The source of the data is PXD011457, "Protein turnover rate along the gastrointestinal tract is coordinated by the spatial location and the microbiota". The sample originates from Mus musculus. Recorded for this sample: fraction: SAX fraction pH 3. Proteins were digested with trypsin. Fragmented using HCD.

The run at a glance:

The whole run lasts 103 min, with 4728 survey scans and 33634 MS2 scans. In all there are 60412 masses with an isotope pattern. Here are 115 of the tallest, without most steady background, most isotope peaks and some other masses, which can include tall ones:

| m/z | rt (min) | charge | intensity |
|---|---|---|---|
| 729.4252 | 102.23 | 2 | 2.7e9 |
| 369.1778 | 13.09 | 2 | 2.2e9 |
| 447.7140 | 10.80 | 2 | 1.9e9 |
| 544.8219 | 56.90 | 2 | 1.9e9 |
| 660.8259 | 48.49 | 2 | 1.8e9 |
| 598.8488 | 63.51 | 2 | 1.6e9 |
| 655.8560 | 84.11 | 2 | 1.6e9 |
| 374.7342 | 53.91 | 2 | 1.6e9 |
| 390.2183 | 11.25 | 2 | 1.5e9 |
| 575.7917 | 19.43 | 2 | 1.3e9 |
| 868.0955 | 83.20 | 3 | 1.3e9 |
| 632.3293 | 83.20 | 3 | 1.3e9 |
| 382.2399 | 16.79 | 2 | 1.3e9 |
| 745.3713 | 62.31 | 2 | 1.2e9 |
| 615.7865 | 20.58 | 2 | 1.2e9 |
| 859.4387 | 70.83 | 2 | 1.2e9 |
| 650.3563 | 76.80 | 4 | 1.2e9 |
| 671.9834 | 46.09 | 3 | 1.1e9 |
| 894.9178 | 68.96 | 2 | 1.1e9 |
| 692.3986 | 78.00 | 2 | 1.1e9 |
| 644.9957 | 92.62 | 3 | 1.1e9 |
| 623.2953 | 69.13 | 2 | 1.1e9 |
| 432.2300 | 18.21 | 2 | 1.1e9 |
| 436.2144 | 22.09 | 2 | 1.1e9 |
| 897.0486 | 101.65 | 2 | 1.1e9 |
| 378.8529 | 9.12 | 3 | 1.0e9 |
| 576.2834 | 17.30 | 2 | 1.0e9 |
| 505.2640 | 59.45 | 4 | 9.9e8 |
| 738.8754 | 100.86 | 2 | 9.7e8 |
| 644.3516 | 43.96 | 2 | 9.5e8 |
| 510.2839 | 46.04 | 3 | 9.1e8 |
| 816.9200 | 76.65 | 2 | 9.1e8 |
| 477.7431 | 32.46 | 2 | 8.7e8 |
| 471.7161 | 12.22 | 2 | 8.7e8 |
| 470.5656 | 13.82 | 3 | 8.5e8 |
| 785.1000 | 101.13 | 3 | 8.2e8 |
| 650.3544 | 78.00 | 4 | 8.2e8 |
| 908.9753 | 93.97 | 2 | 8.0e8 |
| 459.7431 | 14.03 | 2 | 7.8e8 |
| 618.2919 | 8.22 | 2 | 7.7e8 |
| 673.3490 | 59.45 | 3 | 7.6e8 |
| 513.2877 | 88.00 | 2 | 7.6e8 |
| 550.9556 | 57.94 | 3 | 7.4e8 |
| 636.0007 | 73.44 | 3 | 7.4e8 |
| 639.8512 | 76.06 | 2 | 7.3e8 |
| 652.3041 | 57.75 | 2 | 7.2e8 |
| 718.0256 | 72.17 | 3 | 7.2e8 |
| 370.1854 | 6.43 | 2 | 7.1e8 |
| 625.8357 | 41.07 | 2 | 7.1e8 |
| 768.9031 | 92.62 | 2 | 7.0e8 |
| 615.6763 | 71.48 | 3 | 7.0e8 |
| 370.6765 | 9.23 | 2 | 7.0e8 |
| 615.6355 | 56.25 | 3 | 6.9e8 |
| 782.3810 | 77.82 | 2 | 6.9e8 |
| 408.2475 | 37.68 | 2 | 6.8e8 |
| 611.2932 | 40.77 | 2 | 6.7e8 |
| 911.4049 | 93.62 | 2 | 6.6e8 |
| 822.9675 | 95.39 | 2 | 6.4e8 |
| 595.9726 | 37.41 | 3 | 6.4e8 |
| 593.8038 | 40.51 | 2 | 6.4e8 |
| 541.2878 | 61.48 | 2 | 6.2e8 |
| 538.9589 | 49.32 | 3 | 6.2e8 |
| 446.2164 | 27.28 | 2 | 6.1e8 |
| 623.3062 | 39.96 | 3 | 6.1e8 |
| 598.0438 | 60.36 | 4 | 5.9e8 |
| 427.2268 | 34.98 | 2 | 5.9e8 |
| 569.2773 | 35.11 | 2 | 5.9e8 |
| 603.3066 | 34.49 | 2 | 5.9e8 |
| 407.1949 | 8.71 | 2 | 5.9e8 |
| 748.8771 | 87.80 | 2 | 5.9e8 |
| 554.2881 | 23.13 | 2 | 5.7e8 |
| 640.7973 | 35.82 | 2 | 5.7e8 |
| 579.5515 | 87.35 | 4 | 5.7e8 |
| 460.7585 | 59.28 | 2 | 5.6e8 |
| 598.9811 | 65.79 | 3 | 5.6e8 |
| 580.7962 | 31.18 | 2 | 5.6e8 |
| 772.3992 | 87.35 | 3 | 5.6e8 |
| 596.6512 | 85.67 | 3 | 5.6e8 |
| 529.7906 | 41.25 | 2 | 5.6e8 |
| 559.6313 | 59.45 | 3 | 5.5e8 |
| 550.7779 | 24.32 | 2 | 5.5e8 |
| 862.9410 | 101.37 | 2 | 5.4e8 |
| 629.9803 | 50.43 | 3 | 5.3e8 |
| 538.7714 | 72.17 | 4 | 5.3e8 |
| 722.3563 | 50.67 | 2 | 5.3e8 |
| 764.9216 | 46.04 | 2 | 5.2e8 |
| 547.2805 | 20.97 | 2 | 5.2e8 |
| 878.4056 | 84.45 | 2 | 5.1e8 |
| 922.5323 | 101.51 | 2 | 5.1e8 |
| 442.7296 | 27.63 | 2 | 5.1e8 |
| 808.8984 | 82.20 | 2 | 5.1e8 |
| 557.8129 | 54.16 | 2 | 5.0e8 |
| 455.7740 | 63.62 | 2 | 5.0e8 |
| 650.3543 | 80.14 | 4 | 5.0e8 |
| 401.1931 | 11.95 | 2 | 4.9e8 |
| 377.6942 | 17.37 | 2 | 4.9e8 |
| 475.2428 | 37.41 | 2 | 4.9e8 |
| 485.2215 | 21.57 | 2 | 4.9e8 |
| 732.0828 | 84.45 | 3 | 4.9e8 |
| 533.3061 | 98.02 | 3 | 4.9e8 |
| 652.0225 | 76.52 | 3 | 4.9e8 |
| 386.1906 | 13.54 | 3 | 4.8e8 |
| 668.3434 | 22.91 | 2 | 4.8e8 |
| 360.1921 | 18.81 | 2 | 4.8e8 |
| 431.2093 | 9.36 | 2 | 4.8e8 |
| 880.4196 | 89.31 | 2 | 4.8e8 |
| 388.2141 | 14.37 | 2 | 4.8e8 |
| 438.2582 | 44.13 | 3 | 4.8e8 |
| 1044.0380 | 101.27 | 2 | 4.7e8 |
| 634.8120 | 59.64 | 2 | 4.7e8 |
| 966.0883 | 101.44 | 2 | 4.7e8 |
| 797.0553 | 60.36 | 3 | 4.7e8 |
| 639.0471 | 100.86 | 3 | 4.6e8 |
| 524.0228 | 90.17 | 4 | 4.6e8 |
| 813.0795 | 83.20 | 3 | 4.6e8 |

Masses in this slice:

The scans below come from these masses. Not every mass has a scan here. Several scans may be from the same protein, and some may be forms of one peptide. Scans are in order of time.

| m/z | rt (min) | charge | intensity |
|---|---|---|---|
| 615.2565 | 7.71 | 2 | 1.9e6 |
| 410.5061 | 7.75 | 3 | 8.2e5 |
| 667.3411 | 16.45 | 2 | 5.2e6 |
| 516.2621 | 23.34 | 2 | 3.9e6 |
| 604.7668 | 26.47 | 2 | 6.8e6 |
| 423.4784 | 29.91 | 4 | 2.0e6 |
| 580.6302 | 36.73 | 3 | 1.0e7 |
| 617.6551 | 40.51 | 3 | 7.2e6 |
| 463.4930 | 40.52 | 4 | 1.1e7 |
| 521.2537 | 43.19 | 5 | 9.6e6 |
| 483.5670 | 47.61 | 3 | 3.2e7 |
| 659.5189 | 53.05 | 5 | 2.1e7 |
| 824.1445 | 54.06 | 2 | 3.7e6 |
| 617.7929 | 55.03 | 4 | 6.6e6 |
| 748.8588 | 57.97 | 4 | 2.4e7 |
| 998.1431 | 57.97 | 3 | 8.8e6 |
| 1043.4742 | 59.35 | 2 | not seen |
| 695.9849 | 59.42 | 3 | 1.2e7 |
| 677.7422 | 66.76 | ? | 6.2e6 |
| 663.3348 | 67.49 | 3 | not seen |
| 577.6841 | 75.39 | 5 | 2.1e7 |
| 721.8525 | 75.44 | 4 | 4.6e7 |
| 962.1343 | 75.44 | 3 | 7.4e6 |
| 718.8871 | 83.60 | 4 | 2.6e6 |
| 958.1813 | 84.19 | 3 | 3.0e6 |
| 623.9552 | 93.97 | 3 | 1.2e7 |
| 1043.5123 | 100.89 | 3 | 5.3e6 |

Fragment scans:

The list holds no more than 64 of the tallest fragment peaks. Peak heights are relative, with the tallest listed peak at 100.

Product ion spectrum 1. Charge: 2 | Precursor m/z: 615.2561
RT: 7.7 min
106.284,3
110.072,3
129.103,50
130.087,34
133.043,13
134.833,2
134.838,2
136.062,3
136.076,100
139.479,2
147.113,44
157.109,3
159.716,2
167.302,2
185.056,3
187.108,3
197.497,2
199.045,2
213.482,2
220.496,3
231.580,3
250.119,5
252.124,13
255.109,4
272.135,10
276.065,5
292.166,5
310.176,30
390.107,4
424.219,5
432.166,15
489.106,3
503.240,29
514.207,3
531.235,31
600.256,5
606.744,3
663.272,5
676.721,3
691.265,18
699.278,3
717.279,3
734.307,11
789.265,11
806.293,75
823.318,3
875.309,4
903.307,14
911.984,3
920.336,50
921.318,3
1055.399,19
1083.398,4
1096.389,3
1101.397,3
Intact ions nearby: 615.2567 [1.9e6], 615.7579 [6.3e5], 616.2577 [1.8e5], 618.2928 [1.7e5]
Marked peaks: 147.11 is y1; 310.18 is y2; 424.22 is y3; 699.28 is y5; 272.14 is b2; 432.17 is b3; 531.24 is b4; 691.27 is b5; 806.29 is b6; 920.34 is b7; 1083.40 is b8; 129.10 is y1-H2O; 130.09 is y1-NH3; 292.17 is y2-H2O; 1055.40 is y8-H2O; 255.11 is b2-NH3; 514.21 is b4-NH3; 789.27 is b6-NH3; 903.31 is b7-NH3; 503.24 is a4; 663.27 is a5; 606.74 is p-NH3++; 276.07 is int(DC[Carbamidomethyl]); 390.11 is int(C[Carbamidomethyl]DN); 133.04 is C(cam) immonium; 136.08 is Y immonium
Leading candidate: RDC[Carbamidomethyl]VC[Carbamidomethyl]DNYK - near certain, 99%
Protein: Epithelial cell adhesion molecule (Epcam, Q99JW5)

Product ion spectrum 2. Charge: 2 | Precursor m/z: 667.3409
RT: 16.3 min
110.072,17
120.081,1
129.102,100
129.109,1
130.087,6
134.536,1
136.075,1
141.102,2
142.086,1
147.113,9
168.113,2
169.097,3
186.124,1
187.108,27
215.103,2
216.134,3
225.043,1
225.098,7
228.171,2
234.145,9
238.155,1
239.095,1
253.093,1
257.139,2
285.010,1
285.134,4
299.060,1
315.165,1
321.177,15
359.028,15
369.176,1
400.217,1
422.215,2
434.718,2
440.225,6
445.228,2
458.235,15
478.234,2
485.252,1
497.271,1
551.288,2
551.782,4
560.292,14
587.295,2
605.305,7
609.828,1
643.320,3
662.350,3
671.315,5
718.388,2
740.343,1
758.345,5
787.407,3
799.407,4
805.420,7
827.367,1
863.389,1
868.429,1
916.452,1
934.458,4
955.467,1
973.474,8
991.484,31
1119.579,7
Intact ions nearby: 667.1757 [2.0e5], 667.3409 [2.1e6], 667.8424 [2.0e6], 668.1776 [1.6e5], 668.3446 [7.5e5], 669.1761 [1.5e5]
Marked peaks: 147.11 is y1; 234.15 is y2; 321.18 is y3; 458.24 is y4; 605.31 is y5; 718.39 is y6; 805.42 is y7; 934.46 is y8; 991.48 is y9; 1119.58 is y10; 560.29 is y10++; 609.83 is y11++; 215.10 is b2; 400.22 is b4; 129.10 is y1-H2O; 130.09 is y1-NH3; 216.13 is y2-H2O; 440.23 is y4-H2O; 587.30 is y5-H2O; 787.41 is y7-H2O; 916.45 is y8-H2O; 973.47 is y9-H2O; 551.29 is y10-H2O++; 551.78 is y10-NH3++; 187.11 is a2; 186.12 is int(KG); 225.10 is int(HS); 228.17 is int(VK); 257.14 is int(FH-CO); 285.13 is int(FH); 315.17 is int(KGE); 485.25 is int(SLFH); 110.07 is H immonium; 120.08 is F immonium
Leading candidate: DVKGESLFHSSK - near certain, 99%
Protein: Epithelial cell adhesion molecule (Epcam, Q99JW5)

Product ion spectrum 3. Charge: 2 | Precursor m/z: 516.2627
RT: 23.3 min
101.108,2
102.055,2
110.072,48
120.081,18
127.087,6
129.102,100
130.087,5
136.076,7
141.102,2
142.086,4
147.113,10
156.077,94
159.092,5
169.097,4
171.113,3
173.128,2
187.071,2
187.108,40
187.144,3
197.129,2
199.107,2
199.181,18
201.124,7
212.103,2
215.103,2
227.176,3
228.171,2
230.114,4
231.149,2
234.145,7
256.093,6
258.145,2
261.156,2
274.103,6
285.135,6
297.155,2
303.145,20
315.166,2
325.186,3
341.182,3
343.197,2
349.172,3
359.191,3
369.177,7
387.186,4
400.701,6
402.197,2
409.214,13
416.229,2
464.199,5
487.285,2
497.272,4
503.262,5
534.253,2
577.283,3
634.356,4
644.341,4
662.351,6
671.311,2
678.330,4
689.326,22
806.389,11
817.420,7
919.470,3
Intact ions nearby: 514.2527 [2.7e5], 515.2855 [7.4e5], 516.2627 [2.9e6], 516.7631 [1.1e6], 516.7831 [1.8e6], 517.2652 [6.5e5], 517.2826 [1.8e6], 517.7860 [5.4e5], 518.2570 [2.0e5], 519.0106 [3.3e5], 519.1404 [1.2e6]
Compared with scan 2, this peptide measures about 302.16 Da lighter. Shared peaks include scan 2's b2. Moved by the same mass: scan 2's y4 to 156.08 (y1 here), y5 to 303.15 (y2 here), y6 to 416.23 (y3 here), y7 to 503.26 (y4 here), y9 to 689.33 (y6 here).
Marked peaks: 156.08 is y1; 303.15 is y2; 416.23 is y3; 503.26 is y4; 689.33 is y6; 817.42 is y7; 409.21 is y7++; 215.10 is b2; 343.20 is b3; 285.14 is y2-H2O; 671.31 is y6-H2O; 400.70 is y7-NH3++; 325.19 is b3-H2O; 187.11 is a2; 173.13 is int(SL-CO); 187.07 is int(GE); 201.12 is int(SL); 228.17 is int(VK); 256.09 is int(GES-H2O); 274.10 is int(GES); 297.16 is int(KGE-H2O); 315.17 is int(KGE); 387.19 is int(GESL); 402.20 is int(KGES); 101.11 is K immonium; 102.06 is E immonium; 110.07 is H immonium; 120.08 is F immonium
Leading candidate: DVKGESLFH - near certain, 99%
Protein: Epithelial cell adhesion molecule (Epcam, Q99JW5)

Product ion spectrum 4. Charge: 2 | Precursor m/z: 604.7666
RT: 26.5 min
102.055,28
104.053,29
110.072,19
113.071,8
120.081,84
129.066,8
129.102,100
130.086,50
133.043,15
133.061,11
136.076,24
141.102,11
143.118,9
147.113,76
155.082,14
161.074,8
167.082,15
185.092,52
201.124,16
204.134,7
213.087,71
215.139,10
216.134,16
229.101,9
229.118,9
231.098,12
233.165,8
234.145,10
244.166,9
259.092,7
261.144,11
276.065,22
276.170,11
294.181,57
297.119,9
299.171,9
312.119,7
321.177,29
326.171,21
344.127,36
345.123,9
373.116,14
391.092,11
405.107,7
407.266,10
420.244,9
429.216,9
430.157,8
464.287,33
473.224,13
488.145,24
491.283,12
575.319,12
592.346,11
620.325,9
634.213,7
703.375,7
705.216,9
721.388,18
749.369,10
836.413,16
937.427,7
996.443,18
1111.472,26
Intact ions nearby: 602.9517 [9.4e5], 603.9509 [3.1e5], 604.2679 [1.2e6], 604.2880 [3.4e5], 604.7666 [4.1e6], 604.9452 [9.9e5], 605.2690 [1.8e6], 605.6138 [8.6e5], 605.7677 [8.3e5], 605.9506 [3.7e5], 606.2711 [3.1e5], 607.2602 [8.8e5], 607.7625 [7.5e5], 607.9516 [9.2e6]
Marked peaks: 147.11 is y1; 294.18 is y2; 407.27 is y3; 464.29 is y4; 592.35 is y5; 721.39 is y6; 836.41 is y7; 996.44 is y8; 1111.47 is y9; 213.09 is b2; 373.12 is b3; 488.15 is b4; 129.10 is y1-H2O; 130.09 is y1-NH3; 276.17 is y2-H2O; 575.32 is y5-NH3; 703.38 is y6-H2O; 185.09 is a2; 345.12 is a3; 276.07 is int(DC[Carbamidomethyl]); 299.17 is int(QGL); 391.09 is int(DC[Carbamidomethyl]D); 405.11 is int(C[Carbamidomethyl]DE); 430.16 is int(DEQG); 102.06 is E immonium; 120.08 is F immonium; 133.04 is C(cam) immonium
Leading candidate: PDC[Carbamidomethyl]DEQGLFK - near certain, 99%
Protein: Epithelial cell adhesion molecule (Epcam, Q99JW5)

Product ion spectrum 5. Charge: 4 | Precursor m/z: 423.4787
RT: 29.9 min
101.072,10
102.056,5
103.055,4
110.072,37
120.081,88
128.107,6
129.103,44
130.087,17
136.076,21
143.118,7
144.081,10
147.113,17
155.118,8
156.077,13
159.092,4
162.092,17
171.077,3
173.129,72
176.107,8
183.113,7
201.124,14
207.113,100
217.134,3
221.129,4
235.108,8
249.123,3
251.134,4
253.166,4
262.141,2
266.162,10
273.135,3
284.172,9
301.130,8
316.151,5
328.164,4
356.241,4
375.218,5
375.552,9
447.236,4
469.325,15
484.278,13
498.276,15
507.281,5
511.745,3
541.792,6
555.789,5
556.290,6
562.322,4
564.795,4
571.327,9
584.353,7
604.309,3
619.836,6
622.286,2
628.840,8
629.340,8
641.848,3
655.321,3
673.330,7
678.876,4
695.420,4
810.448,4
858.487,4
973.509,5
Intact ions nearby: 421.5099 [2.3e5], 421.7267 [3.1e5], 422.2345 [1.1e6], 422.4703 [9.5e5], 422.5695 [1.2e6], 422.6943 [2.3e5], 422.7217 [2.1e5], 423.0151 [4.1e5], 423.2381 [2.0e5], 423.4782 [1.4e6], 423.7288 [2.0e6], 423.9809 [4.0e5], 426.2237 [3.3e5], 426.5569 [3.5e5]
Marked peaks: 147.11 is y1; 284.17 is y2; 447.24 is y3; 673.33 is y5; 571.33 is y9++; 628.84 is y10++; 235.11 is b2; 129.10 is y1-H2O; 130.09 is y1-NH3; 266.16 is y2-H2O; 655.32 is y5-H2O; 328.16 is y5-H2O++; 562.32 is y9-H2O++; 619.84 is y10-H2O++; 207.11 is a2; 173.13 is int(TV-CO); 183.11 is int(TV-H2O); 201.12 is int(TV); 221.13 is int(FT-CO); 249.12 is int(FT); 273.14 is int(YH-CO); 301.13 is int(YH); 316.15 is int(TVD); 356.24 is int(RAK); 469.33 is int(IRAK); 102.06 is E immonium; 110.07 is H immonium; 120.08 is F immonium; 136.08 is Y immonium; 629.34 is y10++ isotope
Leading candidate: SFTVDIRAKPEYHK - near certain, 99%
Protein: Vigilin (Hdlbp, Q8VDJ3)

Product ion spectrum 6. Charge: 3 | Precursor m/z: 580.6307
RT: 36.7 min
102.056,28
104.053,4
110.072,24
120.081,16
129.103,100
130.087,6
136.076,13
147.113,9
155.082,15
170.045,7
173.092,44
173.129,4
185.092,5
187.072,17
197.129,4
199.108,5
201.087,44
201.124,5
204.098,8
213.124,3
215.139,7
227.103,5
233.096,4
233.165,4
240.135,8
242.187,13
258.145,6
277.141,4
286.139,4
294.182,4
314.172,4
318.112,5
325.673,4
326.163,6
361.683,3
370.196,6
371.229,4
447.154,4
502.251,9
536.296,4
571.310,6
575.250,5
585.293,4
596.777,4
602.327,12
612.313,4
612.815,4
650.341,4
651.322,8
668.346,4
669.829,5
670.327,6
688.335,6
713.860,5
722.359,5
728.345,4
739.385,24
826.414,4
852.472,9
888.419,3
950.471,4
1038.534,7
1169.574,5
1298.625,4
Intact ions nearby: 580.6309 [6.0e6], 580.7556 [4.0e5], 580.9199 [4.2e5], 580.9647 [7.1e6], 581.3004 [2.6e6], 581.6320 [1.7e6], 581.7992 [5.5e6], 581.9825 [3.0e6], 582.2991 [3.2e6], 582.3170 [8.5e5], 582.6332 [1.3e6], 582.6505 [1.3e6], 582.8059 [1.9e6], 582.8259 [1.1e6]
Marked peaks: 204.10 is y2; 602.33 is y5; 739.39 is y6; 370.20 is y6++; 852.47 is y7; 1038.53 is y9; 1169.57 is y10; 585.29 is y10++; 1298.63 is y11; 713.86 is y12++; 201.09 is b2; 314.17 is b3; 571.31 is b5; 888.42 is b8; 187.07 is y2-NH3; 722.36 is y6-NH3; 361.68 is y6-NH3++; 826.41 is y14-NH3++; 213.12 is b4-NH3++; 173.09 is a2; 318.11 is int(EMG); 371.23 is int(EIK); 447.15 is int(EMGE); 536.30 is int(EIHR); 102.06 is E immonium; 104.05 is M immonium; 110.07 is H immonium
Leading candidate: AEIKEMGEIHRELNA - near certain, 99%
Protein: Epithelial cell adhesion molecule (Epcam, Q99JW5)

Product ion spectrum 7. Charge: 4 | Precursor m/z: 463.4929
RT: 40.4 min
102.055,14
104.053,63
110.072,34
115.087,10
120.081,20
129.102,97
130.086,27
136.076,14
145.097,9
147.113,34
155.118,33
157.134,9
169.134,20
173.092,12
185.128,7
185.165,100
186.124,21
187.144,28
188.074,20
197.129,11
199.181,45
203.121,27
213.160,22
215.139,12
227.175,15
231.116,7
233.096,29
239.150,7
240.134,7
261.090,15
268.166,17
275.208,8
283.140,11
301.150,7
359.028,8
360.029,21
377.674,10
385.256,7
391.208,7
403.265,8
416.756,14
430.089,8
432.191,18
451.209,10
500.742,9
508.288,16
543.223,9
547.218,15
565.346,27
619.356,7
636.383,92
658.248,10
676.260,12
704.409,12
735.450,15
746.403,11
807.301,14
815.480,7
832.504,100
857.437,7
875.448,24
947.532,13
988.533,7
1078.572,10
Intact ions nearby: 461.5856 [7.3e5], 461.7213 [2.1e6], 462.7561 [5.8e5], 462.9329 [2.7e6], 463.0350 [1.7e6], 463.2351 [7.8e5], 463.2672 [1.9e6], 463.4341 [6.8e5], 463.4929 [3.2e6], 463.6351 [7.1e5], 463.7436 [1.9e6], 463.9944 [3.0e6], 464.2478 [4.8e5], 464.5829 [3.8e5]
Marked peaks: 147.11 is y1; 565.35 is y4; 636.38 is y5; 735.45 is y6; 832.50 is y7; 416.76 is y7++; 947.53 is y8; 1078.57 is y9; 213.16 is b2; 129.10 is y1-H2O; 130.09 is y1-NH3; 385.26 is y3-NH3; 619.36 is y5-NH3; 815.48 is y7-NH3; 185.17 is a2; 169.13 is int(PV-CO); 186.12 is int(GK); 197.13 is int(PV); 203.12 is int(VM-CO); 231.12 is int(VM); 233.10 is int(ME-CO); 261.09 is int(ME); 268.17 is int(PVA); 301.15 is int(DGK); 391.21 is int(AYR); 432.19 is int(DGKM); 102.06 is E immonium; 104.05 is M immonium; 136.08 is Y immonium
Leading candidate: LVMEDGKMDPVAYRVK - near certain, 99%
Protein: Glutamine--tRNA ligase (Qars1, Q8BML9)

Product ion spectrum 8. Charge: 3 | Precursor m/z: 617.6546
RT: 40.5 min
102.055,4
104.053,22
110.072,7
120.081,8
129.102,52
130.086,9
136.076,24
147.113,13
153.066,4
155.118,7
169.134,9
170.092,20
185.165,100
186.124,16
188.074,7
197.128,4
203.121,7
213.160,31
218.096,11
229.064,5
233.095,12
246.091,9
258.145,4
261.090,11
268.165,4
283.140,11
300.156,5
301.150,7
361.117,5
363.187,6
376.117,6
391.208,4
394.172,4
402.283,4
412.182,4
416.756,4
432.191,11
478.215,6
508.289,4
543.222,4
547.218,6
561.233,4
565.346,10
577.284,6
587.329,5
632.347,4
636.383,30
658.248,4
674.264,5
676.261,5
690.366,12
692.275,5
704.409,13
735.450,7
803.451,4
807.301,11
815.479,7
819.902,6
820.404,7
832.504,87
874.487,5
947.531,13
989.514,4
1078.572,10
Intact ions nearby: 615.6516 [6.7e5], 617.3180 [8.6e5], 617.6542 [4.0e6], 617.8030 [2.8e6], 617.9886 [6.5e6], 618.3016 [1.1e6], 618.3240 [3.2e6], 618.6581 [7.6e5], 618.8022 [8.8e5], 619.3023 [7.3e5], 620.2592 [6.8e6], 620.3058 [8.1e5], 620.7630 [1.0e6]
The same neutral mass as scan 7, in a different charge state and at about the same time. Shared peaks include that scan's y1, y4, y5, y6, y7, y7++, y8 and y9.
Marked peaks: 147.11 is y1; 402.28 is y3; 565.35 is y4; 636.38 is y5; 735.45 is y6; 832.50 is y7; 416.76 is y7++; 947.53 is y8; 1078.57 is y9; 632.35 is y11++; 819.90 is y14++; 213.16 is b2; 129.10 is y1-H2O; 130.09 is y1-NH3; 815.48 is y7-NH3; 185.17 is a2; 169.13 is int(PV-CO); 186.12 is int(GK); 197.13 is int(PV); 233.10 is int(ME-CO); 261.09 is int(ME); 268.17 is int(PVA); 301.15 is int(DGK); 376.12 is int(MED); 391.21 is int(AYR); 432.19 is int(DGKM); 587.33 is int(PVAYR); 102.06 is E immonium; 104.05 is M immonium; 136.08 is Y immonium; 820.40 is y14++ isotope
Leading candidate: LVMEDGKMDPVAYRVK - near certain, 99%
Protein: Glutamine--tRNA ligase (Qars1, Q8BML9)
Probably mixed in: NMDAIIVDSEK [z=2] - 246.09 is b2; 361.12 is b3; 363.19 is y3; 478.22 is y4; 577.28 is y5; 690.37 is y6; 803.45 is y7; 874.49 is y8; 989.51 is y9

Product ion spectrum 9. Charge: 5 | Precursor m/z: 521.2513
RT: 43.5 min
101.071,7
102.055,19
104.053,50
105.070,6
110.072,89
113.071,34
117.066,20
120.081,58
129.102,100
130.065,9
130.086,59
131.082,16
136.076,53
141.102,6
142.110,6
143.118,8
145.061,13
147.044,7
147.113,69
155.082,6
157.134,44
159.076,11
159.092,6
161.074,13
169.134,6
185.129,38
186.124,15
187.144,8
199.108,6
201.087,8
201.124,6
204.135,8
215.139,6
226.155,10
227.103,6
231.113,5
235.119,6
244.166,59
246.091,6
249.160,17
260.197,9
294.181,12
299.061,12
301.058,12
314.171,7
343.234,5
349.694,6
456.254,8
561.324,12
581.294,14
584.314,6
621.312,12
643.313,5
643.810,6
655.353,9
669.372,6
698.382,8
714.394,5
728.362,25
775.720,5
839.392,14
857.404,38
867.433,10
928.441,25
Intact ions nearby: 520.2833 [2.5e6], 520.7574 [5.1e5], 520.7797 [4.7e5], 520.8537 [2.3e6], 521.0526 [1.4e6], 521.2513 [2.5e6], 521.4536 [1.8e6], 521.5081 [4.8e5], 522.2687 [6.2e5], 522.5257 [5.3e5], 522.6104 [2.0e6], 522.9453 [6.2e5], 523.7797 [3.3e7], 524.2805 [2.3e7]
Marked peaks: nothing assigned
Leading candidate: not identified

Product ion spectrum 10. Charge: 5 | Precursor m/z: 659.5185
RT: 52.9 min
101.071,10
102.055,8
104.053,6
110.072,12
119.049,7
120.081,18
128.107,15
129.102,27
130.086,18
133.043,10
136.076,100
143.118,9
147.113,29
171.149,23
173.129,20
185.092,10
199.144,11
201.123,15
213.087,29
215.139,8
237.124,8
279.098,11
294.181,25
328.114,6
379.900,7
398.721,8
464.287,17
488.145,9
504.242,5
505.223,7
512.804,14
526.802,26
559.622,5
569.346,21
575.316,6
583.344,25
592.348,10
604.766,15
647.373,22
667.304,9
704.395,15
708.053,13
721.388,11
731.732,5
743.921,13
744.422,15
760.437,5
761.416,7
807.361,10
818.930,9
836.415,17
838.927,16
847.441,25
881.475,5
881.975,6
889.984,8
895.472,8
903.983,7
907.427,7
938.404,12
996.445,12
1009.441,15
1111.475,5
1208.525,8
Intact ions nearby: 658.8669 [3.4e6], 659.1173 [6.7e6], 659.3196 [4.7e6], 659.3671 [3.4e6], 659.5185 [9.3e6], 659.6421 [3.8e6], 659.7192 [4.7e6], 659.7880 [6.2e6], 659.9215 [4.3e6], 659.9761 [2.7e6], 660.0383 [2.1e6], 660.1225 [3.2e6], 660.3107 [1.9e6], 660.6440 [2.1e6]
Marked peaks: 147.11 is y1; 294.18 is y2; 464.29 is y4; 592.35 is y5; 721.39 is y6; 836.42 is y7; 996.45 is y8; 1111.48 is y9; 1208.53 is y10; 604.77 is y10++; 526.80 is b10++; 583.34 is b11++; 647.37 is b12++; 704.40 is b13++; 761.42 is b14++; 818.93 is b15++; 847.44 is b16++; 903.98 is b17++; 129.10 is y1-H2O; 130.09 is y1-NH3; 575.32 is y5-NH3; 838.93 is b16-NH3++; 895.47 is b17-NH3++; 185.09 is int(DP-CO); 213.09 is int(DP); 279.10 is int(YD); 328.11 is int(DPD); 488.15 is int(DPDC[Carbamidomethyl]); 101.07 is Q immonium; 102.06 is E immonium; 120.08 is F immonium; 133.04 is C(cam) immonium; 136.08 is Y immonium
Leading candidate: SGRRIKPEGAIQNNDGLYDPDC[Carbamidomethyl]DEQGLFK via the M+1 peak - near certain, 99%
Protein: Epithelial cell adhesion molecule (Epcam, Q99JW5)

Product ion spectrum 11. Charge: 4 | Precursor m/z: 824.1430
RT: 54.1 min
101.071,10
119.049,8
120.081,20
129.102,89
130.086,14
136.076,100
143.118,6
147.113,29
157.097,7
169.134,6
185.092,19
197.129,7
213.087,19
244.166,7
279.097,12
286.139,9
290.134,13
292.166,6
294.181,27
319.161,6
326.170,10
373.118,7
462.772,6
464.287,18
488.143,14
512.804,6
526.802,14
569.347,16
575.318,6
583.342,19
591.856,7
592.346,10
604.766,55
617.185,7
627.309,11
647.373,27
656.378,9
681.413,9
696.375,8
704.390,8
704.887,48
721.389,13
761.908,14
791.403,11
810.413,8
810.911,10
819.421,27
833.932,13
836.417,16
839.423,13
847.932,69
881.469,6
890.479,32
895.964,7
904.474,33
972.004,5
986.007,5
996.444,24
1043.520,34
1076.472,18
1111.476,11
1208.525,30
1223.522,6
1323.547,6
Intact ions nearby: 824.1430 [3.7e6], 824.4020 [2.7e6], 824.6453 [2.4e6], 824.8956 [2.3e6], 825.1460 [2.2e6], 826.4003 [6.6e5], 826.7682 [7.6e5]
Compared with scan 4, this peptide measures about 2085.02 Da heavier. Shared peaks include scan 4's y1, y2, y4, y5, y6, y7, y8 and y9.
Marked peaks: 147.11 is y1; 294.18 is y2; 464.29 is y4; 592.35 is y5; 721.39 is y6; 836.42 is y7; 996.44 is y8; 1111.48 is y9; 1208.53 is y10; 604.77 is y10++; 1323.55 is y11; 462.77 is b8++; 526.80 is b10++; 583.34 is b11++; 647.37 is b12++; 704.89 is b13++; 761.91 is b14++; 819.42 is b15++; 847.93 is b16++; 904.47 is b17++; 986.01 is b18++; 1043.52 is b19++; 129.10 is y1-H2O; 130.09 is y1-NH3; 575.32 is y5-NH3; 681.41 is b6-NH3; 696.38 is b13-NH3++; 810.41 is b15-H2O++; 810.91 is b15-NH3++; 839.42 is b16-NH3++; 895.96 is b17-NH3++; 185.09 is int(DP-CO); 213.09 is int(DP); 279.10 is int(YD); 286.14 is int(DGL); 373.12 is int(PDC[Carbamidomethyl]); 488.14 is int(DPDC[Carbamidomethyl]); 617.19 is int(PDC[Carbamidomethyl]DE); 101.07 is Q immonium; 120.08 is F immonium; 136.08 is Y immonium
Leading candidate: SGRRIKPEGAIQN[Deamidated]NDGLYDPDC[Carbamidomethyl]DEQGLFK - likely, 70%; alternatively SGRRIKPEGAIQNN[Deamidated]DGLYDPDC[Carbamidomethyl]DEQGLFK - long shot, 25%
Protein: Epithelial cell adhesion molecule (Epcam, Q99JW5)

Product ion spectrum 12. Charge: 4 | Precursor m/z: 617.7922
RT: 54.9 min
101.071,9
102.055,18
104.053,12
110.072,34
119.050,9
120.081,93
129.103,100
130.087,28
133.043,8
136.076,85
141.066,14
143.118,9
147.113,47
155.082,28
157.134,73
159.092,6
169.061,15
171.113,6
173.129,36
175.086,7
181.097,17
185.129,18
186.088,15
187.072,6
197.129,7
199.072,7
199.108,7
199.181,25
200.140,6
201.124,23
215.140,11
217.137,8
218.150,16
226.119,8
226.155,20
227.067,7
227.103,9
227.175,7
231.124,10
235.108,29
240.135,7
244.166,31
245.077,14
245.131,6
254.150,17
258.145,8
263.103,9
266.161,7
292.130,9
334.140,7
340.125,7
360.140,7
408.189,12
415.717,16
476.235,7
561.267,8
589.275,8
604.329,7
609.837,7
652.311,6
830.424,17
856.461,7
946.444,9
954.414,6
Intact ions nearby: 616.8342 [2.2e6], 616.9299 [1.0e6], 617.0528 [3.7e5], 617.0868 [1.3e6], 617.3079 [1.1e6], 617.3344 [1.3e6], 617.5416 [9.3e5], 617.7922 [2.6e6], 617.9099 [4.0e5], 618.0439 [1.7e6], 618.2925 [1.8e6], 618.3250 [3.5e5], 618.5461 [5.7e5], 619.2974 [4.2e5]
Marked peaks: 147.11 is y1; 218.15 is y2; 476.24 is y4; 604.33 is y5; 245.13 is y6+++; 830.42 is y7; 415.72 is y7++; 186.09 is b2; 129.10 is y1-H2O; 130.09 is y1-NH3; 200.14 is y2-H2O; 201.12 is y2-NH3; 169.06 is b2-NH3; 340.13 is b4-NH3; 102.06 is E immonium; 120.08 is F immonium; 133.04 is C(cam) immonium
Leading candidate: ANNGIC[Carbamidomethyl]FLRFDDTNPEKEEAK - very likely, 90%
Protein: Glutamine--tRNA ligase (Qars1, Q8BML9)

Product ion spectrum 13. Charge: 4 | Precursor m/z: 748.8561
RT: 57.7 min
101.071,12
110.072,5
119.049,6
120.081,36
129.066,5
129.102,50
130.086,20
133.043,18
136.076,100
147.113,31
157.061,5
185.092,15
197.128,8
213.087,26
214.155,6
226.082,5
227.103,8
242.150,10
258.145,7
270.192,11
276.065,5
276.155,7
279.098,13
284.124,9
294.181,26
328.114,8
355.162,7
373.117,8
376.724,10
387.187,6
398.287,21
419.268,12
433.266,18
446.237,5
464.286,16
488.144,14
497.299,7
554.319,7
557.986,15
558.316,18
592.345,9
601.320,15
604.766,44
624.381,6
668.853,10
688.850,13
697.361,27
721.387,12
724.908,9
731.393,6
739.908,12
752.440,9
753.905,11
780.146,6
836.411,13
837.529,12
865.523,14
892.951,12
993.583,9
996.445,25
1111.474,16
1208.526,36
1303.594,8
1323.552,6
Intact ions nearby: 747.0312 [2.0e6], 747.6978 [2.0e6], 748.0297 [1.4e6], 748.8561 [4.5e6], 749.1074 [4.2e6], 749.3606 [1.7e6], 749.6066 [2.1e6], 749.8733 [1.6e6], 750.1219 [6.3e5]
Compared with scan 4, the neutral mass is about 1783.88 Da heavier. The peaks in common include that scan's y1, y2, y4, y5, y6, y7, y8 and y9.
Marked peaks: 147.11 is y1; 294.18 is y2; 464.29 is y4; 592.35 is y5; 721.39 is y6; 836.41 is y7; 996.45 is y8; 1111.47 is y9; 1208.53 is y10; 604.77 is y10++; 1323.55 is y11; 270.19 is b2; 398.29 is b3; 624.38 is b5; 752.44 is b7; 376.72 is b7++; 865.52 is b8; 433.27 is b8++; 993.58 is b9; 497.30 is b9++; 554.32 is b10++; 668.85 is b12++; 446.24 is b12+++; 697.36 is b13++; 753.91 is b14++; 892.95 is b16++; 129.10 is y1-H2O; 130.09 is y1-NH3; 688.85 is b13-NH3++; 837.53 is a8; 129.07 is int(GA); 185.09 is int(DP-CO); 213.09 is int(DP); 214.16 is int(IQ-CO); 227.10 is int(PE); 242.15 is int(IQ); 276.07 is int(DC[Carbamidomethyl]); 279.10 is int(YD); 284.12 is int(PEG); 328.11 is int(DPD); 355.16 is int(PEGA); 373.12 is int(PDC[Carbamidomethyl]); 488.14 is int(DPDC[Carbamidomethyl]); 101.07 is Q immonium; 120.08 is F immonium; 133.04 is C(cam) immonium; 136.08 is Y immonium
Leading candidate: RIKPEGAIQNNDGLYDPDC[Carbamidomethyl]DEQGLFK - near certain, 99%
Protein: Epithelial cell adhesion molecule (Epcam, Q99JW5)

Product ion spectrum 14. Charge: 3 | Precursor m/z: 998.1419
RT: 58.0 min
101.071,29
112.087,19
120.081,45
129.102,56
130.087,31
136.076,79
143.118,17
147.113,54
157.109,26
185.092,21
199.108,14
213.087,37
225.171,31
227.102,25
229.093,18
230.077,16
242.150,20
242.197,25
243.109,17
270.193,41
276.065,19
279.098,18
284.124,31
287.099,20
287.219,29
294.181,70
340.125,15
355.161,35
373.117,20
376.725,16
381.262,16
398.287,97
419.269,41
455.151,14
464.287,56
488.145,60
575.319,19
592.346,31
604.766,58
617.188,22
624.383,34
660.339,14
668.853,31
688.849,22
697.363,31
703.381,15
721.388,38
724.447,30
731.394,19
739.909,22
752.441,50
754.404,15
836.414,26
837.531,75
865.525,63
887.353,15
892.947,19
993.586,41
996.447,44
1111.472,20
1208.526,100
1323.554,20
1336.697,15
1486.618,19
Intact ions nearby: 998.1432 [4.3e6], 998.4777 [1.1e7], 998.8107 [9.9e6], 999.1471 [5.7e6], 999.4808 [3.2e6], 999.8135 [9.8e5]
The same neutral mass as scan 13, in a different charge state and at about the same time. The peaks in common include that scan's y5, y6, y7, y8, y9, y10, y10++ and y11.
Marked peaks: 147.11 is y1; 294.18 is y2; 464.29 is y4; 592.35 is y5; 721.39 is y6; 836.41 is y7; 996.45 is y8; 1111.47 is y9; 1208.53 is y10; 604.77 is y10++; 1323.55 is y11; 1486.62 is y12; 270.19 is b2; 398.29 is b3; 624.38 is b5; 752.44 is b7; 376.73 is b7++; 865.53 is b8; 993.59 is b9; 1336.70 is b12; 668.85 is b12++; 697.36 is b13++; 892.95 is b16++; 129.10 is y1-H2O; 130.09 is y1-NH3; 575.32 is y5-NH3; 703.38 is y6-H2O; 381.26 is b3-NH3; 660.34 is b12-NH3++; 688.85 is b13-NH3++; 242.20 is a2; 724.45 is a7; 837.53 is a8; 185.09 is int(DP-CO); 199.11 is int(PE-CO); 213.09 is int(DP); 227.10 is int(PE); 229.09 is int(NN); 230.08 is int(ND); 242.15 is int(IQ); 243.11 is int(QN); 276.07 is int(DC[Carbamidomethyl]); 279.10 is int(YD); 284.12 is int(PEG); 287.10 is int(NDG); 355.16 is int(PEGA); 373.12 is int(PDC[Carbamidomethyl]); 488.15 is int(DPDC[Carbamidomethyl]); 617.19 is int(PDC[Carbamidomethyl]DE); 101.07 is Q immonium; 112.09 is R-NH3 immonium; 120.08 is F immonium; 136.08 is Y immonium
Leading candidate: RIKPEGAIQNNDGLYDPDC[Carbamidomethyl]DEQGLFK - near certain, 99%
Protein: Epithelial cell adhesion molecule (Epcam, Q99JW5)

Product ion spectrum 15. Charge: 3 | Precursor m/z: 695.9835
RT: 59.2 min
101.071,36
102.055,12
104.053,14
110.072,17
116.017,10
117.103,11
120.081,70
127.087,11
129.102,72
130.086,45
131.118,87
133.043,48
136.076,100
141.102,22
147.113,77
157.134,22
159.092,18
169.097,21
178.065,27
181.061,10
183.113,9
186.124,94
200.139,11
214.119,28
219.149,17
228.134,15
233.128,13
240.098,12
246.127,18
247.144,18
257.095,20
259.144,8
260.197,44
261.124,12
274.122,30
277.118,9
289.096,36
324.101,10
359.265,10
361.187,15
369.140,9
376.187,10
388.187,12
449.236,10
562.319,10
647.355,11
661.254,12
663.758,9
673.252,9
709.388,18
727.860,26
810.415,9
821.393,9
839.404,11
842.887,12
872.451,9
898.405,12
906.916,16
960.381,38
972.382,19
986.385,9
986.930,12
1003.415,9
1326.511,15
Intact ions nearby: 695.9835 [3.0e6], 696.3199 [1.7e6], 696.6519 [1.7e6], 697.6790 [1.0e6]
Marked peaks: 147.11 is y1; 260.20 is y2; 359.27 is y3; 647.36 is y5; 810.42 is y6; 727.86 is y11++; 842.89 is y13++; 906.92 is y14++; 986.93 is y15++; 274.12 is b2; 129.10 is y1-H2O; 130.09 is y1-NH3; 898.41 is y14-NH3++; 246.13 is a2; 101.07 is Q immonium; 102.06 is E immonium; 104.05 is M immonium; 133.04 is C(cam) immonium; 136.08 is Y immonium
Leading candidate: LC[Carbamidomethyl]QDDLRDEMYC[Carbamidomethyl]QVIK - near certain, 99%
Protein: Myosin XVB (Myo15b, I7HPW8)

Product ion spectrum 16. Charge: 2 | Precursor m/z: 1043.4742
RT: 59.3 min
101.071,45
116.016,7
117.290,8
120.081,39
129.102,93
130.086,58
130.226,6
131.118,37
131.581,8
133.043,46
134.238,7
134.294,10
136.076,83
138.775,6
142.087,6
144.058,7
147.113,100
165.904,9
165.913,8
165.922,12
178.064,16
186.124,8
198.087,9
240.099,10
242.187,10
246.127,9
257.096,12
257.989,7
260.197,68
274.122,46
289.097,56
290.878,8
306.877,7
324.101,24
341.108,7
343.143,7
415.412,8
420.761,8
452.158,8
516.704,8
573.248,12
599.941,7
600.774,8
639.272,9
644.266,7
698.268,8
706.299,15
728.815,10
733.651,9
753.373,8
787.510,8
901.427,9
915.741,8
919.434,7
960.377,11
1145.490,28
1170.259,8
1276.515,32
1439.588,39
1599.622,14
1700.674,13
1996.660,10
Same neutral mass as scan 15, at another charge and at about the same time. The peaks in common include that scan's b2, y1 and y2.
Marked peaks: 147.11 is y1; 260.20 is y2; 274.12 is b2; 901.43 is b7; 1145.49 is b9; 573.25 is b9++; 1439.59 is b11; 1599.62 is b12; 129.10 is y1-H2O; 130.09 is y1-NH3; 242.19 is y2-H2O; 246.13 is a2; 289.10 is int(C[Carbamidomethyl]Q); 324.10 is int(YC[Carbamidomethyl]); 452.16 is int(YC[Carbamidomethyl]Q); 101.07 is Q immonium; 133.04 is C(cam) immonium; 136.08 is Y immonium
Leading candidate: LC[Carbamidomethyl]QDDLRDEMYC[Carbamidomethyl]QVIK - near certain, 99%
Protein: Myosin XVB (Myo15b, I7HPW8)

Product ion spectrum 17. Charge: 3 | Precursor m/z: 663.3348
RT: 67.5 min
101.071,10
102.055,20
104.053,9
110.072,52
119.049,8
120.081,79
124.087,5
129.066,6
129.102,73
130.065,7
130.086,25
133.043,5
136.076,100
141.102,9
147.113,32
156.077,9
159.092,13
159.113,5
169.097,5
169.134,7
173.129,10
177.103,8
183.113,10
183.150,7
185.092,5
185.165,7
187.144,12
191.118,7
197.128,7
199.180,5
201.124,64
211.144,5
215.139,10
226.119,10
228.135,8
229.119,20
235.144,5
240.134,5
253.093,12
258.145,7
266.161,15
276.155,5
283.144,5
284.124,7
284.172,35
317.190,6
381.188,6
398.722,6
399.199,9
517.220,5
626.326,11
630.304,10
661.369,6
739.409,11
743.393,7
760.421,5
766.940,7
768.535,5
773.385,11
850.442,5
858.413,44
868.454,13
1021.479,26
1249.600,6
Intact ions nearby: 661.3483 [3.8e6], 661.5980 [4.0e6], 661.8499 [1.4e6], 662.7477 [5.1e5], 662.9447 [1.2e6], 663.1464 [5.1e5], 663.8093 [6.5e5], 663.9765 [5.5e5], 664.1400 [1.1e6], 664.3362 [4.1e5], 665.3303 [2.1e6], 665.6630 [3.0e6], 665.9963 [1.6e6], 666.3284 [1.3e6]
Marked peaks: 147.11 is y1; 284.17 is y2; 399.20 is y3; 626.33 is y5; 739.41 is y6; 868.45 is y7; 229.12 is b2; 743.39 is b6; 858.41 is b7; 1021.48 is b8; 1249.60 is b10; 129.10 is y1-H2O; 130.09 is y1-NH3; 266.16 is y2-H2O; 381.19 is y3-H2O; 850.44 is y7-H2O; 201.12 is a2; 228.14 is int(IN); 253.09 is int(DH); 517.22 is int(NRMD); 102.06 is E immonium; 104.05 is M immonium; 110.07 is H immonium; 136.08 is Y immonium
Leading candidate: DLINRMDYVEINIDHK - near certain, 99%
Protein: Vigilin (Hdlbp, Q8VDJ3)

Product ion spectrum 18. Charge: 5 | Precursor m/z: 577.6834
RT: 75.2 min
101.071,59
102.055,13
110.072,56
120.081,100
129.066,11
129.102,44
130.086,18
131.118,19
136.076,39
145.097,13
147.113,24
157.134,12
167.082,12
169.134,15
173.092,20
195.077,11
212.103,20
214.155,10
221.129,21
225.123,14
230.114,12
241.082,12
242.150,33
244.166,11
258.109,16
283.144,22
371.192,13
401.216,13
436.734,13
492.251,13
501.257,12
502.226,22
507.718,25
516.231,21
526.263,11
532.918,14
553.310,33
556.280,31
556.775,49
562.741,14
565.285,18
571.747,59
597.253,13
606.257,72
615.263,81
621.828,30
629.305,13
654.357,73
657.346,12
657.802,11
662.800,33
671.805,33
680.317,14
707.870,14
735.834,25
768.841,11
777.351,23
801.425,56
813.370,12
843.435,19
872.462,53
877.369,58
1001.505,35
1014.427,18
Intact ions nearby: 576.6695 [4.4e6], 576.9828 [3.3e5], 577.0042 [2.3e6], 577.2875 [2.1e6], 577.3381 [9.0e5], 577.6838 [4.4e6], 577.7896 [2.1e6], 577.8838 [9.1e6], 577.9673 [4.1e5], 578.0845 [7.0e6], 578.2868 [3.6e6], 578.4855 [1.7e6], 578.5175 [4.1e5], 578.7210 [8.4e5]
Marked peaks: 147.11 is y1; 553.31 is y4; 654.36 is y5; 801.43 is y6; 401.22 is y6++; 872.46 is y7; 436.73 is y7++; 1001.51 is y8; 501.26 is y8++; 565.29 is y9++; 621.83 is y10++; 657.35 is y11++; 707.87 is y12++; 502.23 is b4; 877.37 is b7; 1014.43 is b8; 507.72 is b8++; 571.75 is b9++; 615.26 is b10++; 671.81 is b11++; 735.83 is b12++; 129.10 is y1-H2O; 130.09 is y1-NH3; 492.25 is y8-H2O++; 556.28 is y9-H2O++; 556.78 is y9-NH3++; 562.74 is b9-H2O++; 606.26 is b10-H2O++; 662.80 is b11-H2O++; 777.35 is b13-H2O++; 813.37 is b14-NH3++; 102.06 is a1; 145.10 is int(TA-CO); 173.09 is int(TA); 212.10 is int(QT-H2O); 214.16 is int(LQ-CO); 230.11 is int(QT); 242.15 is int(LQ); 258.11 is int(QE); 371.19 is int(LQE); 101.07 is Q immonium; 110.07 is H immonium; 120.08 is F immonium; 136.08 is Y immonium
Leading candidate: ERESPYDHQSLQTALQEAFTSRYK - near certain, 99%
Protein: Epithelial cell adhesion molecule (Epcam, Q99JW5)

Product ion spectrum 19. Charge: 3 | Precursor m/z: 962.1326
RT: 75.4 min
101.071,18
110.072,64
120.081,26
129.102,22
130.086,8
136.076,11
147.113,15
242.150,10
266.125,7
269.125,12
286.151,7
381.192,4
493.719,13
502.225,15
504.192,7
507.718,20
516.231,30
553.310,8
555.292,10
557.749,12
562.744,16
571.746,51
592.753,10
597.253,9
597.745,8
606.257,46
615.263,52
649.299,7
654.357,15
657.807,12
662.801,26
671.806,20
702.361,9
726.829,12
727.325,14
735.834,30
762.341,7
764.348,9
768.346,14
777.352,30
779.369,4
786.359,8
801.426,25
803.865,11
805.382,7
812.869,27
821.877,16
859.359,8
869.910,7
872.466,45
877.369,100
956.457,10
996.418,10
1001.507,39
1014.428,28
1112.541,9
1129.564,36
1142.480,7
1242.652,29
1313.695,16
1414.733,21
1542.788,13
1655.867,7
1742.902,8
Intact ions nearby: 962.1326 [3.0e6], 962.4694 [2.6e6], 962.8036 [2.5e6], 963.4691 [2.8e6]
The same neutral mass as scan 18, at another charge and at about the same time. Shared peaks include that scan's b11++, b12++, y1, y4, y5, y6, y7 and y8.
Marked peaks: 147.11 is y1; 553.31 is y4; 654.36 is y5; 801.43 is y6; 872.47 is y7; 1001.51 is y8; 1129.56 is y9; 1242.65 is y10; 1313.70 is y11; 1414.73 is y12; 1542.79 is y13; 1655.87 is y14; 1742.90 is y15; 286.15 is b2; 502.23 is b4; 762.34 is b6; 877.37 is b7; 1014.43 is b8; 507.72 is b8++; 1142.48 is b9; 571.75 is b9++; 615.26 is b10++; 671.81 is b11++; 735.83 is b12++; 786.36 is b13++; 821.88 is b14++; 129.10 is y1-H2O; 130.09 is y1-NH3; 1112.54 is y9-NH3; 269.13 is b2-NH3; 859.36 is b7-H2O; 996.42 is b8-H2O; 562.74 is b9-H2O++; 606.26 is b10-H2O++; 662.80 is b11-H2O++; 726.83 is b12-H2O++; 727.33 is b12-NH3++; 777.35 is b13-H2O++; 812.87 is b14-H2O++; 869.91 is b15-NH3++; 956.46 is p-NH3+++; 242.15 is int(LQ); 266.13 is int(HQ); 101.07 is Q immonium; 110.07 is H immonium; 120.08 is F immonium; 136.08 is Y immonium
Leading candidate: ERESPYDHQSLQTALQEAFTSRYK - near certain, 99%
Protein: Epithelial cell adhesion molecule (Epcam, Q99JW5)

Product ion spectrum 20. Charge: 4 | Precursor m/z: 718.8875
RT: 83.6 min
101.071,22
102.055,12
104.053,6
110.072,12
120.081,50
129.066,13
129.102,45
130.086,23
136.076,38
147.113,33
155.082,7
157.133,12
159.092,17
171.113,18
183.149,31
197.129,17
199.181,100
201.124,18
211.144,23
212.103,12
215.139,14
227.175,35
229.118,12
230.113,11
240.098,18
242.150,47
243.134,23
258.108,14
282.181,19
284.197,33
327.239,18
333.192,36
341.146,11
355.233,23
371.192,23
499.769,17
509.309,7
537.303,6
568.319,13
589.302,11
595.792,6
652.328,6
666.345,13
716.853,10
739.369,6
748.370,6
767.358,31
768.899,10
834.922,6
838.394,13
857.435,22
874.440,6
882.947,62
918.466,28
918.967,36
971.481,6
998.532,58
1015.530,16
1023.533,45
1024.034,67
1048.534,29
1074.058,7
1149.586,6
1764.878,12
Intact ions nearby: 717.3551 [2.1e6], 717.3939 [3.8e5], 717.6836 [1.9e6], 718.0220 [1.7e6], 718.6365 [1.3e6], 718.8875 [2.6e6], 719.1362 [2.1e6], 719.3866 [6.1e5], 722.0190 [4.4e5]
Marked peaks: 147.11 is y1; 333.19 is y2; 998.53 is y8; 499.77 is y8++; 768.90 is y13++; 1764.88 is y15; 882.95 is y15++; 918.47 is y16++; 1023.53 is y18++; 1074.06 is y19++; 227.18 is b2; 284.20 is b3; 355.23 is b4; 129.10 is y1-H2O; 130.09 is y1-NH3; 874.44 is y15-NH3++; 199.18 is a2; 327.24 is a4; 242.15 is int(LGA); 282.18 is int(PLA); 371.19 is int(LEQ); 537.30 is int(PPTQL); 666.35 is int(PPTQLE); 101.07 is Q immonium; 102.06 is E immonium; 104.05 is M immonium; 110.07 is H immonium; 159.09 is W immonium; 918.97 is y16++ isotope; 1024.03 is y18++ isotope
Leading candidate: LLGALEQTPLAPMASRSHPPTQLEWK via the M+1 peak - very likely, 90%
Protein: Myosin XVB (Myo15b, I7HPW8)

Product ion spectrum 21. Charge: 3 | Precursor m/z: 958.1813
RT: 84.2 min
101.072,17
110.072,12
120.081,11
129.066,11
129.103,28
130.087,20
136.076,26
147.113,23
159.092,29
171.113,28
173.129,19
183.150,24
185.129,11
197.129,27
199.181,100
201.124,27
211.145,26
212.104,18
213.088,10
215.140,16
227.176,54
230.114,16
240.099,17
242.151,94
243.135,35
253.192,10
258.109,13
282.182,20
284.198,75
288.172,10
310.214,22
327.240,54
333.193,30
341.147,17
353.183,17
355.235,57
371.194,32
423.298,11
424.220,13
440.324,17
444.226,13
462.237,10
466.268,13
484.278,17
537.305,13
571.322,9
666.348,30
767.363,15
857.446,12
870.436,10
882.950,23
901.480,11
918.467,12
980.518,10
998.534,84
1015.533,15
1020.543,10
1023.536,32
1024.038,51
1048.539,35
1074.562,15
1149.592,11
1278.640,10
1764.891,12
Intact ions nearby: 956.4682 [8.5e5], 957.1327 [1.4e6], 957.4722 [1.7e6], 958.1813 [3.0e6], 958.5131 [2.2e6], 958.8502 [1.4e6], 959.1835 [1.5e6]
Marked peaks: 147.11 is y1; 333.19 is y2; 462.24 is y3; 901.48 is y7; 998.53 is y8; 1764.89 is y15; 882.95 is y15++; 918.47 is y16++; 1023.54 is y18++; 227.18 is b2; 284.20 is b3; 355.24 is b4; 129.10 is y1-H2O; 130.09 is y1-NH3; 444.23 is y3-H2O; 980.52 is y8-H2O; 199.18 is a2; 327.24 is a4; 242.15 is int(LGA); 282.18 is int(PLA); 353.18 is int(LEQ-H2O); 371.19 is int(LEQ); 424.22 is int(PPTQ); 537.31 is int(PPTQL); 666.35 is int(PPTQLE); 101.07 is Q immonium; 110.07 is H immonium; 159.09 is W immonium; 1024.04 is y18++ isotope
Leading candidate: LLGALEQTPLAPMASRSHPPTQLEWK via the M+1 peak - very likely, 90%
Protein: Myosin XVB (Myo15b, I7HPW8)

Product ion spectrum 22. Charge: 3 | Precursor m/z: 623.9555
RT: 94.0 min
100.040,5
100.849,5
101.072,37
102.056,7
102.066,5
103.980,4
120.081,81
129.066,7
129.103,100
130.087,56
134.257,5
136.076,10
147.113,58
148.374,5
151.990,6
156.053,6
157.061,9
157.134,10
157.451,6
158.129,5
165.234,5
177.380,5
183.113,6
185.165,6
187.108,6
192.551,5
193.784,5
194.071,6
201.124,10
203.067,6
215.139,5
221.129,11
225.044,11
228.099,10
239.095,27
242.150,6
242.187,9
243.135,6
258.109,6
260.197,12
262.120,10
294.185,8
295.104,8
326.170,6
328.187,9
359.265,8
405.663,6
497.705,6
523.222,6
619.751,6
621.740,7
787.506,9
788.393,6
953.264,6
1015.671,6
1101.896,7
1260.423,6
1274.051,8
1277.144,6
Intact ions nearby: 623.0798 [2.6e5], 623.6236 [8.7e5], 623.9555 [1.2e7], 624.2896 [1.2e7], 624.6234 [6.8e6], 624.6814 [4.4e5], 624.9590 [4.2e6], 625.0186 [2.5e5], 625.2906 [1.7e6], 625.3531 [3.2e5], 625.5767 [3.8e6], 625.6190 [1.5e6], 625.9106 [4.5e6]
Marked peaks: nothing assigned
Leading candidate: unknown

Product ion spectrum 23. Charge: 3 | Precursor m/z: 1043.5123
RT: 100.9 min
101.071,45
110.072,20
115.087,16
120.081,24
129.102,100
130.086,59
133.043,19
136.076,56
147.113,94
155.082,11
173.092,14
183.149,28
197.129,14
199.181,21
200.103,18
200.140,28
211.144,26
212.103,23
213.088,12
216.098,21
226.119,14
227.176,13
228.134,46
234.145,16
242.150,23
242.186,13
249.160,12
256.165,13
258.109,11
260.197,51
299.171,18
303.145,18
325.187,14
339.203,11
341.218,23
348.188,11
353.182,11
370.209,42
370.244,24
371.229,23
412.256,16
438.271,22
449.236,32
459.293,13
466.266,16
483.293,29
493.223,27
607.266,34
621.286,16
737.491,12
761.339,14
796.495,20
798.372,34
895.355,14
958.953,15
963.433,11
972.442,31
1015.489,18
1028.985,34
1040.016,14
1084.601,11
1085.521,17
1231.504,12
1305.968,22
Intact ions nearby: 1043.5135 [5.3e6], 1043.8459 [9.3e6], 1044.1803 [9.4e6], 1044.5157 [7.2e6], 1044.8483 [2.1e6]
Marked peaks: 147.11 is y1; 234.15 is y2; 348.19 is y3; 449.24 is y4; 621.29 is y6; 895.36 is y8; 256.17 is b3; 370.21 is b4; 483.29 is b5; 129.10 is y1-H2O; 130.09 is y1-NH3; 353.18 is b4-NH3; 466.27 is b5-NH3; 115.09 is a2; 299.17 is int(AIN); 339.20 is int(PIQ); 341.22 is int(INL); 412.26 is int(AINL); 101.07 is Q immonium; 120.08 is F immonium; 133.04 is C(cam) immonium; 136.08 is Y immonium
Leading candidate: AAINLIQYTKDPIQESLTSFC[Carbamidomethyl]NGDTNSK - very likely, 90%
Protein: Myosin XVB (Myo15b, I7HPW8)

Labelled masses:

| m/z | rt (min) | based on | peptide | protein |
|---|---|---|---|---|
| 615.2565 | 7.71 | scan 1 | RDC[Carbamidomethyl]VC[Carbamidomethyl]DNYK | Epcam |
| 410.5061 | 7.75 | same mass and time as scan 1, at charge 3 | RDC[Carbamidomethyl]VC[Carbamidomethyl]DNYK | Epcam |
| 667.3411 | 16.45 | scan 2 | DVKGESLFHSSK | Epcam |
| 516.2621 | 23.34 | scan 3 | DVKGESLFH | Epcam |
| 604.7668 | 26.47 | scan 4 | PDC[Carbamidomethyl]DEQGLFK | Epcam |
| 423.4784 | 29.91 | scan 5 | SFTVDIRAKPEYHK | Hdlbp |
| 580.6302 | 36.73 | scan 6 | AEIKEMGEIHRELNA | Epcam |
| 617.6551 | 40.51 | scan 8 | LVMEDGKMDPVAYRVK | Qars1 |
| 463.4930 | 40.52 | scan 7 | LVMEDGKMDPVAYRVK | Qars1 |
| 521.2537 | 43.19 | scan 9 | unknown | - |
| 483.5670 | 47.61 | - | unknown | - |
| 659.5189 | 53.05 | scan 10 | SGRRIKPEGAIQNNDGLYDPDC[Carbamidomethyl]DEQGLFK via the M+1 peak | Epcam |
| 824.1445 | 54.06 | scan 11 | SGRRIKPEGAIQN[Deamidated]NDGLYDPDC[Carbamidomethyl]DEQGLFK (site uncertain) | Epcam |
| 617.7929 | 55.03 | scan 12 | ANNGIC[Carbamidomethyl]FLRFDDTNPEKEEAK | Qars1 |
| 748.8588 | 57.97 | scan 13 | RIKPEGAIQNNDGLYDPDC[Carbamidomethyl]DEQGLFK | Epcam |
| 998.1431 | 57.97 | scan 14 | RIKPEGAIQNNDGLYDPDC[Carbamidomethyl]DEQGLFK | Epcam |
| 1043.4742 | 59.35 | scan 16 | LC[Carbamidomethyl]QDDLRDEMYC[Carbamidomethyl]QVIK | Myo15b |
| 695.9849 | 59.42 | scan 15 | LC[Carbamidomethyl]QDDLRDEMYC[Carbamidomethyl]QVIK | Myo15b |
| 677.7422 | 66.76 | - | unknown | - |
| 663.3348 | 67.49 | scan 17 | DLINRMDYVEINIDHK | Hdlbp |
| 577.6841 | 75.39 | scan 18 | ERESPYDHQSLQTALQEAFTSRYK | Epcam |
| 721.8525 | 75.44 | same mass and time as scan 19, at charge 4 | ERESPYDHQSLQTALQEAFTSRYK | Epcam |
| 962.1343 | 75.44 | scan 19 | ERESPYDHQSLQTALQEAFTSRYK | Epcam |
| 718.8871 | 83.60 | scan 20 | LLGALEQTPLAPMASRSHPPTQLEWK via the M+1 peak | Myo15b |
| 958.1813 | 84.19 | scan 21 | LLGALEQTPLAPMASRSHPPTQLEWK via the M+1 peak | Myo15b |
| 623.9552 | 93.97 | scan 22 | unknown | - |
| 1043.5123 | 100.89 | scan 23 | AAINLIQYTKDPIQESLTSFC[Carbamidomethyl]NGDTNSK | Myo15b |

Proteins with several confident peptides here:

- Scans 1, 2, 3, 4, 6, 10, 11, 13, 14, 18 and 19: 8 peptides of Epithelial cell adhesion molecule (Epcam, Q99JW5). These scans cover residues 25-33, 78-106, 152-175, 219-230 and 301-315 of its 315 residues.
- Scans 5 and 17: 2 peptides of Vigilin (Hdlbp, Q8VDJ3). These scans cover residues 430-445 and 727-740 of its 1268 residues.
- Scans 7, 8 and 12: 2 peptides of Glutamine--tRNA ligase (Qars1, Q8BML9). These scans cover residues 293-313 and 406-421 of its 775 residues.
- Scans 15, 16, 20, 21 and 23: 3 peptides of Myosin XVB (Myo15b, I7HPW8). These scans cover residues 1615-1640, 2574-2601 and 2634-2649 of its 3033 residues.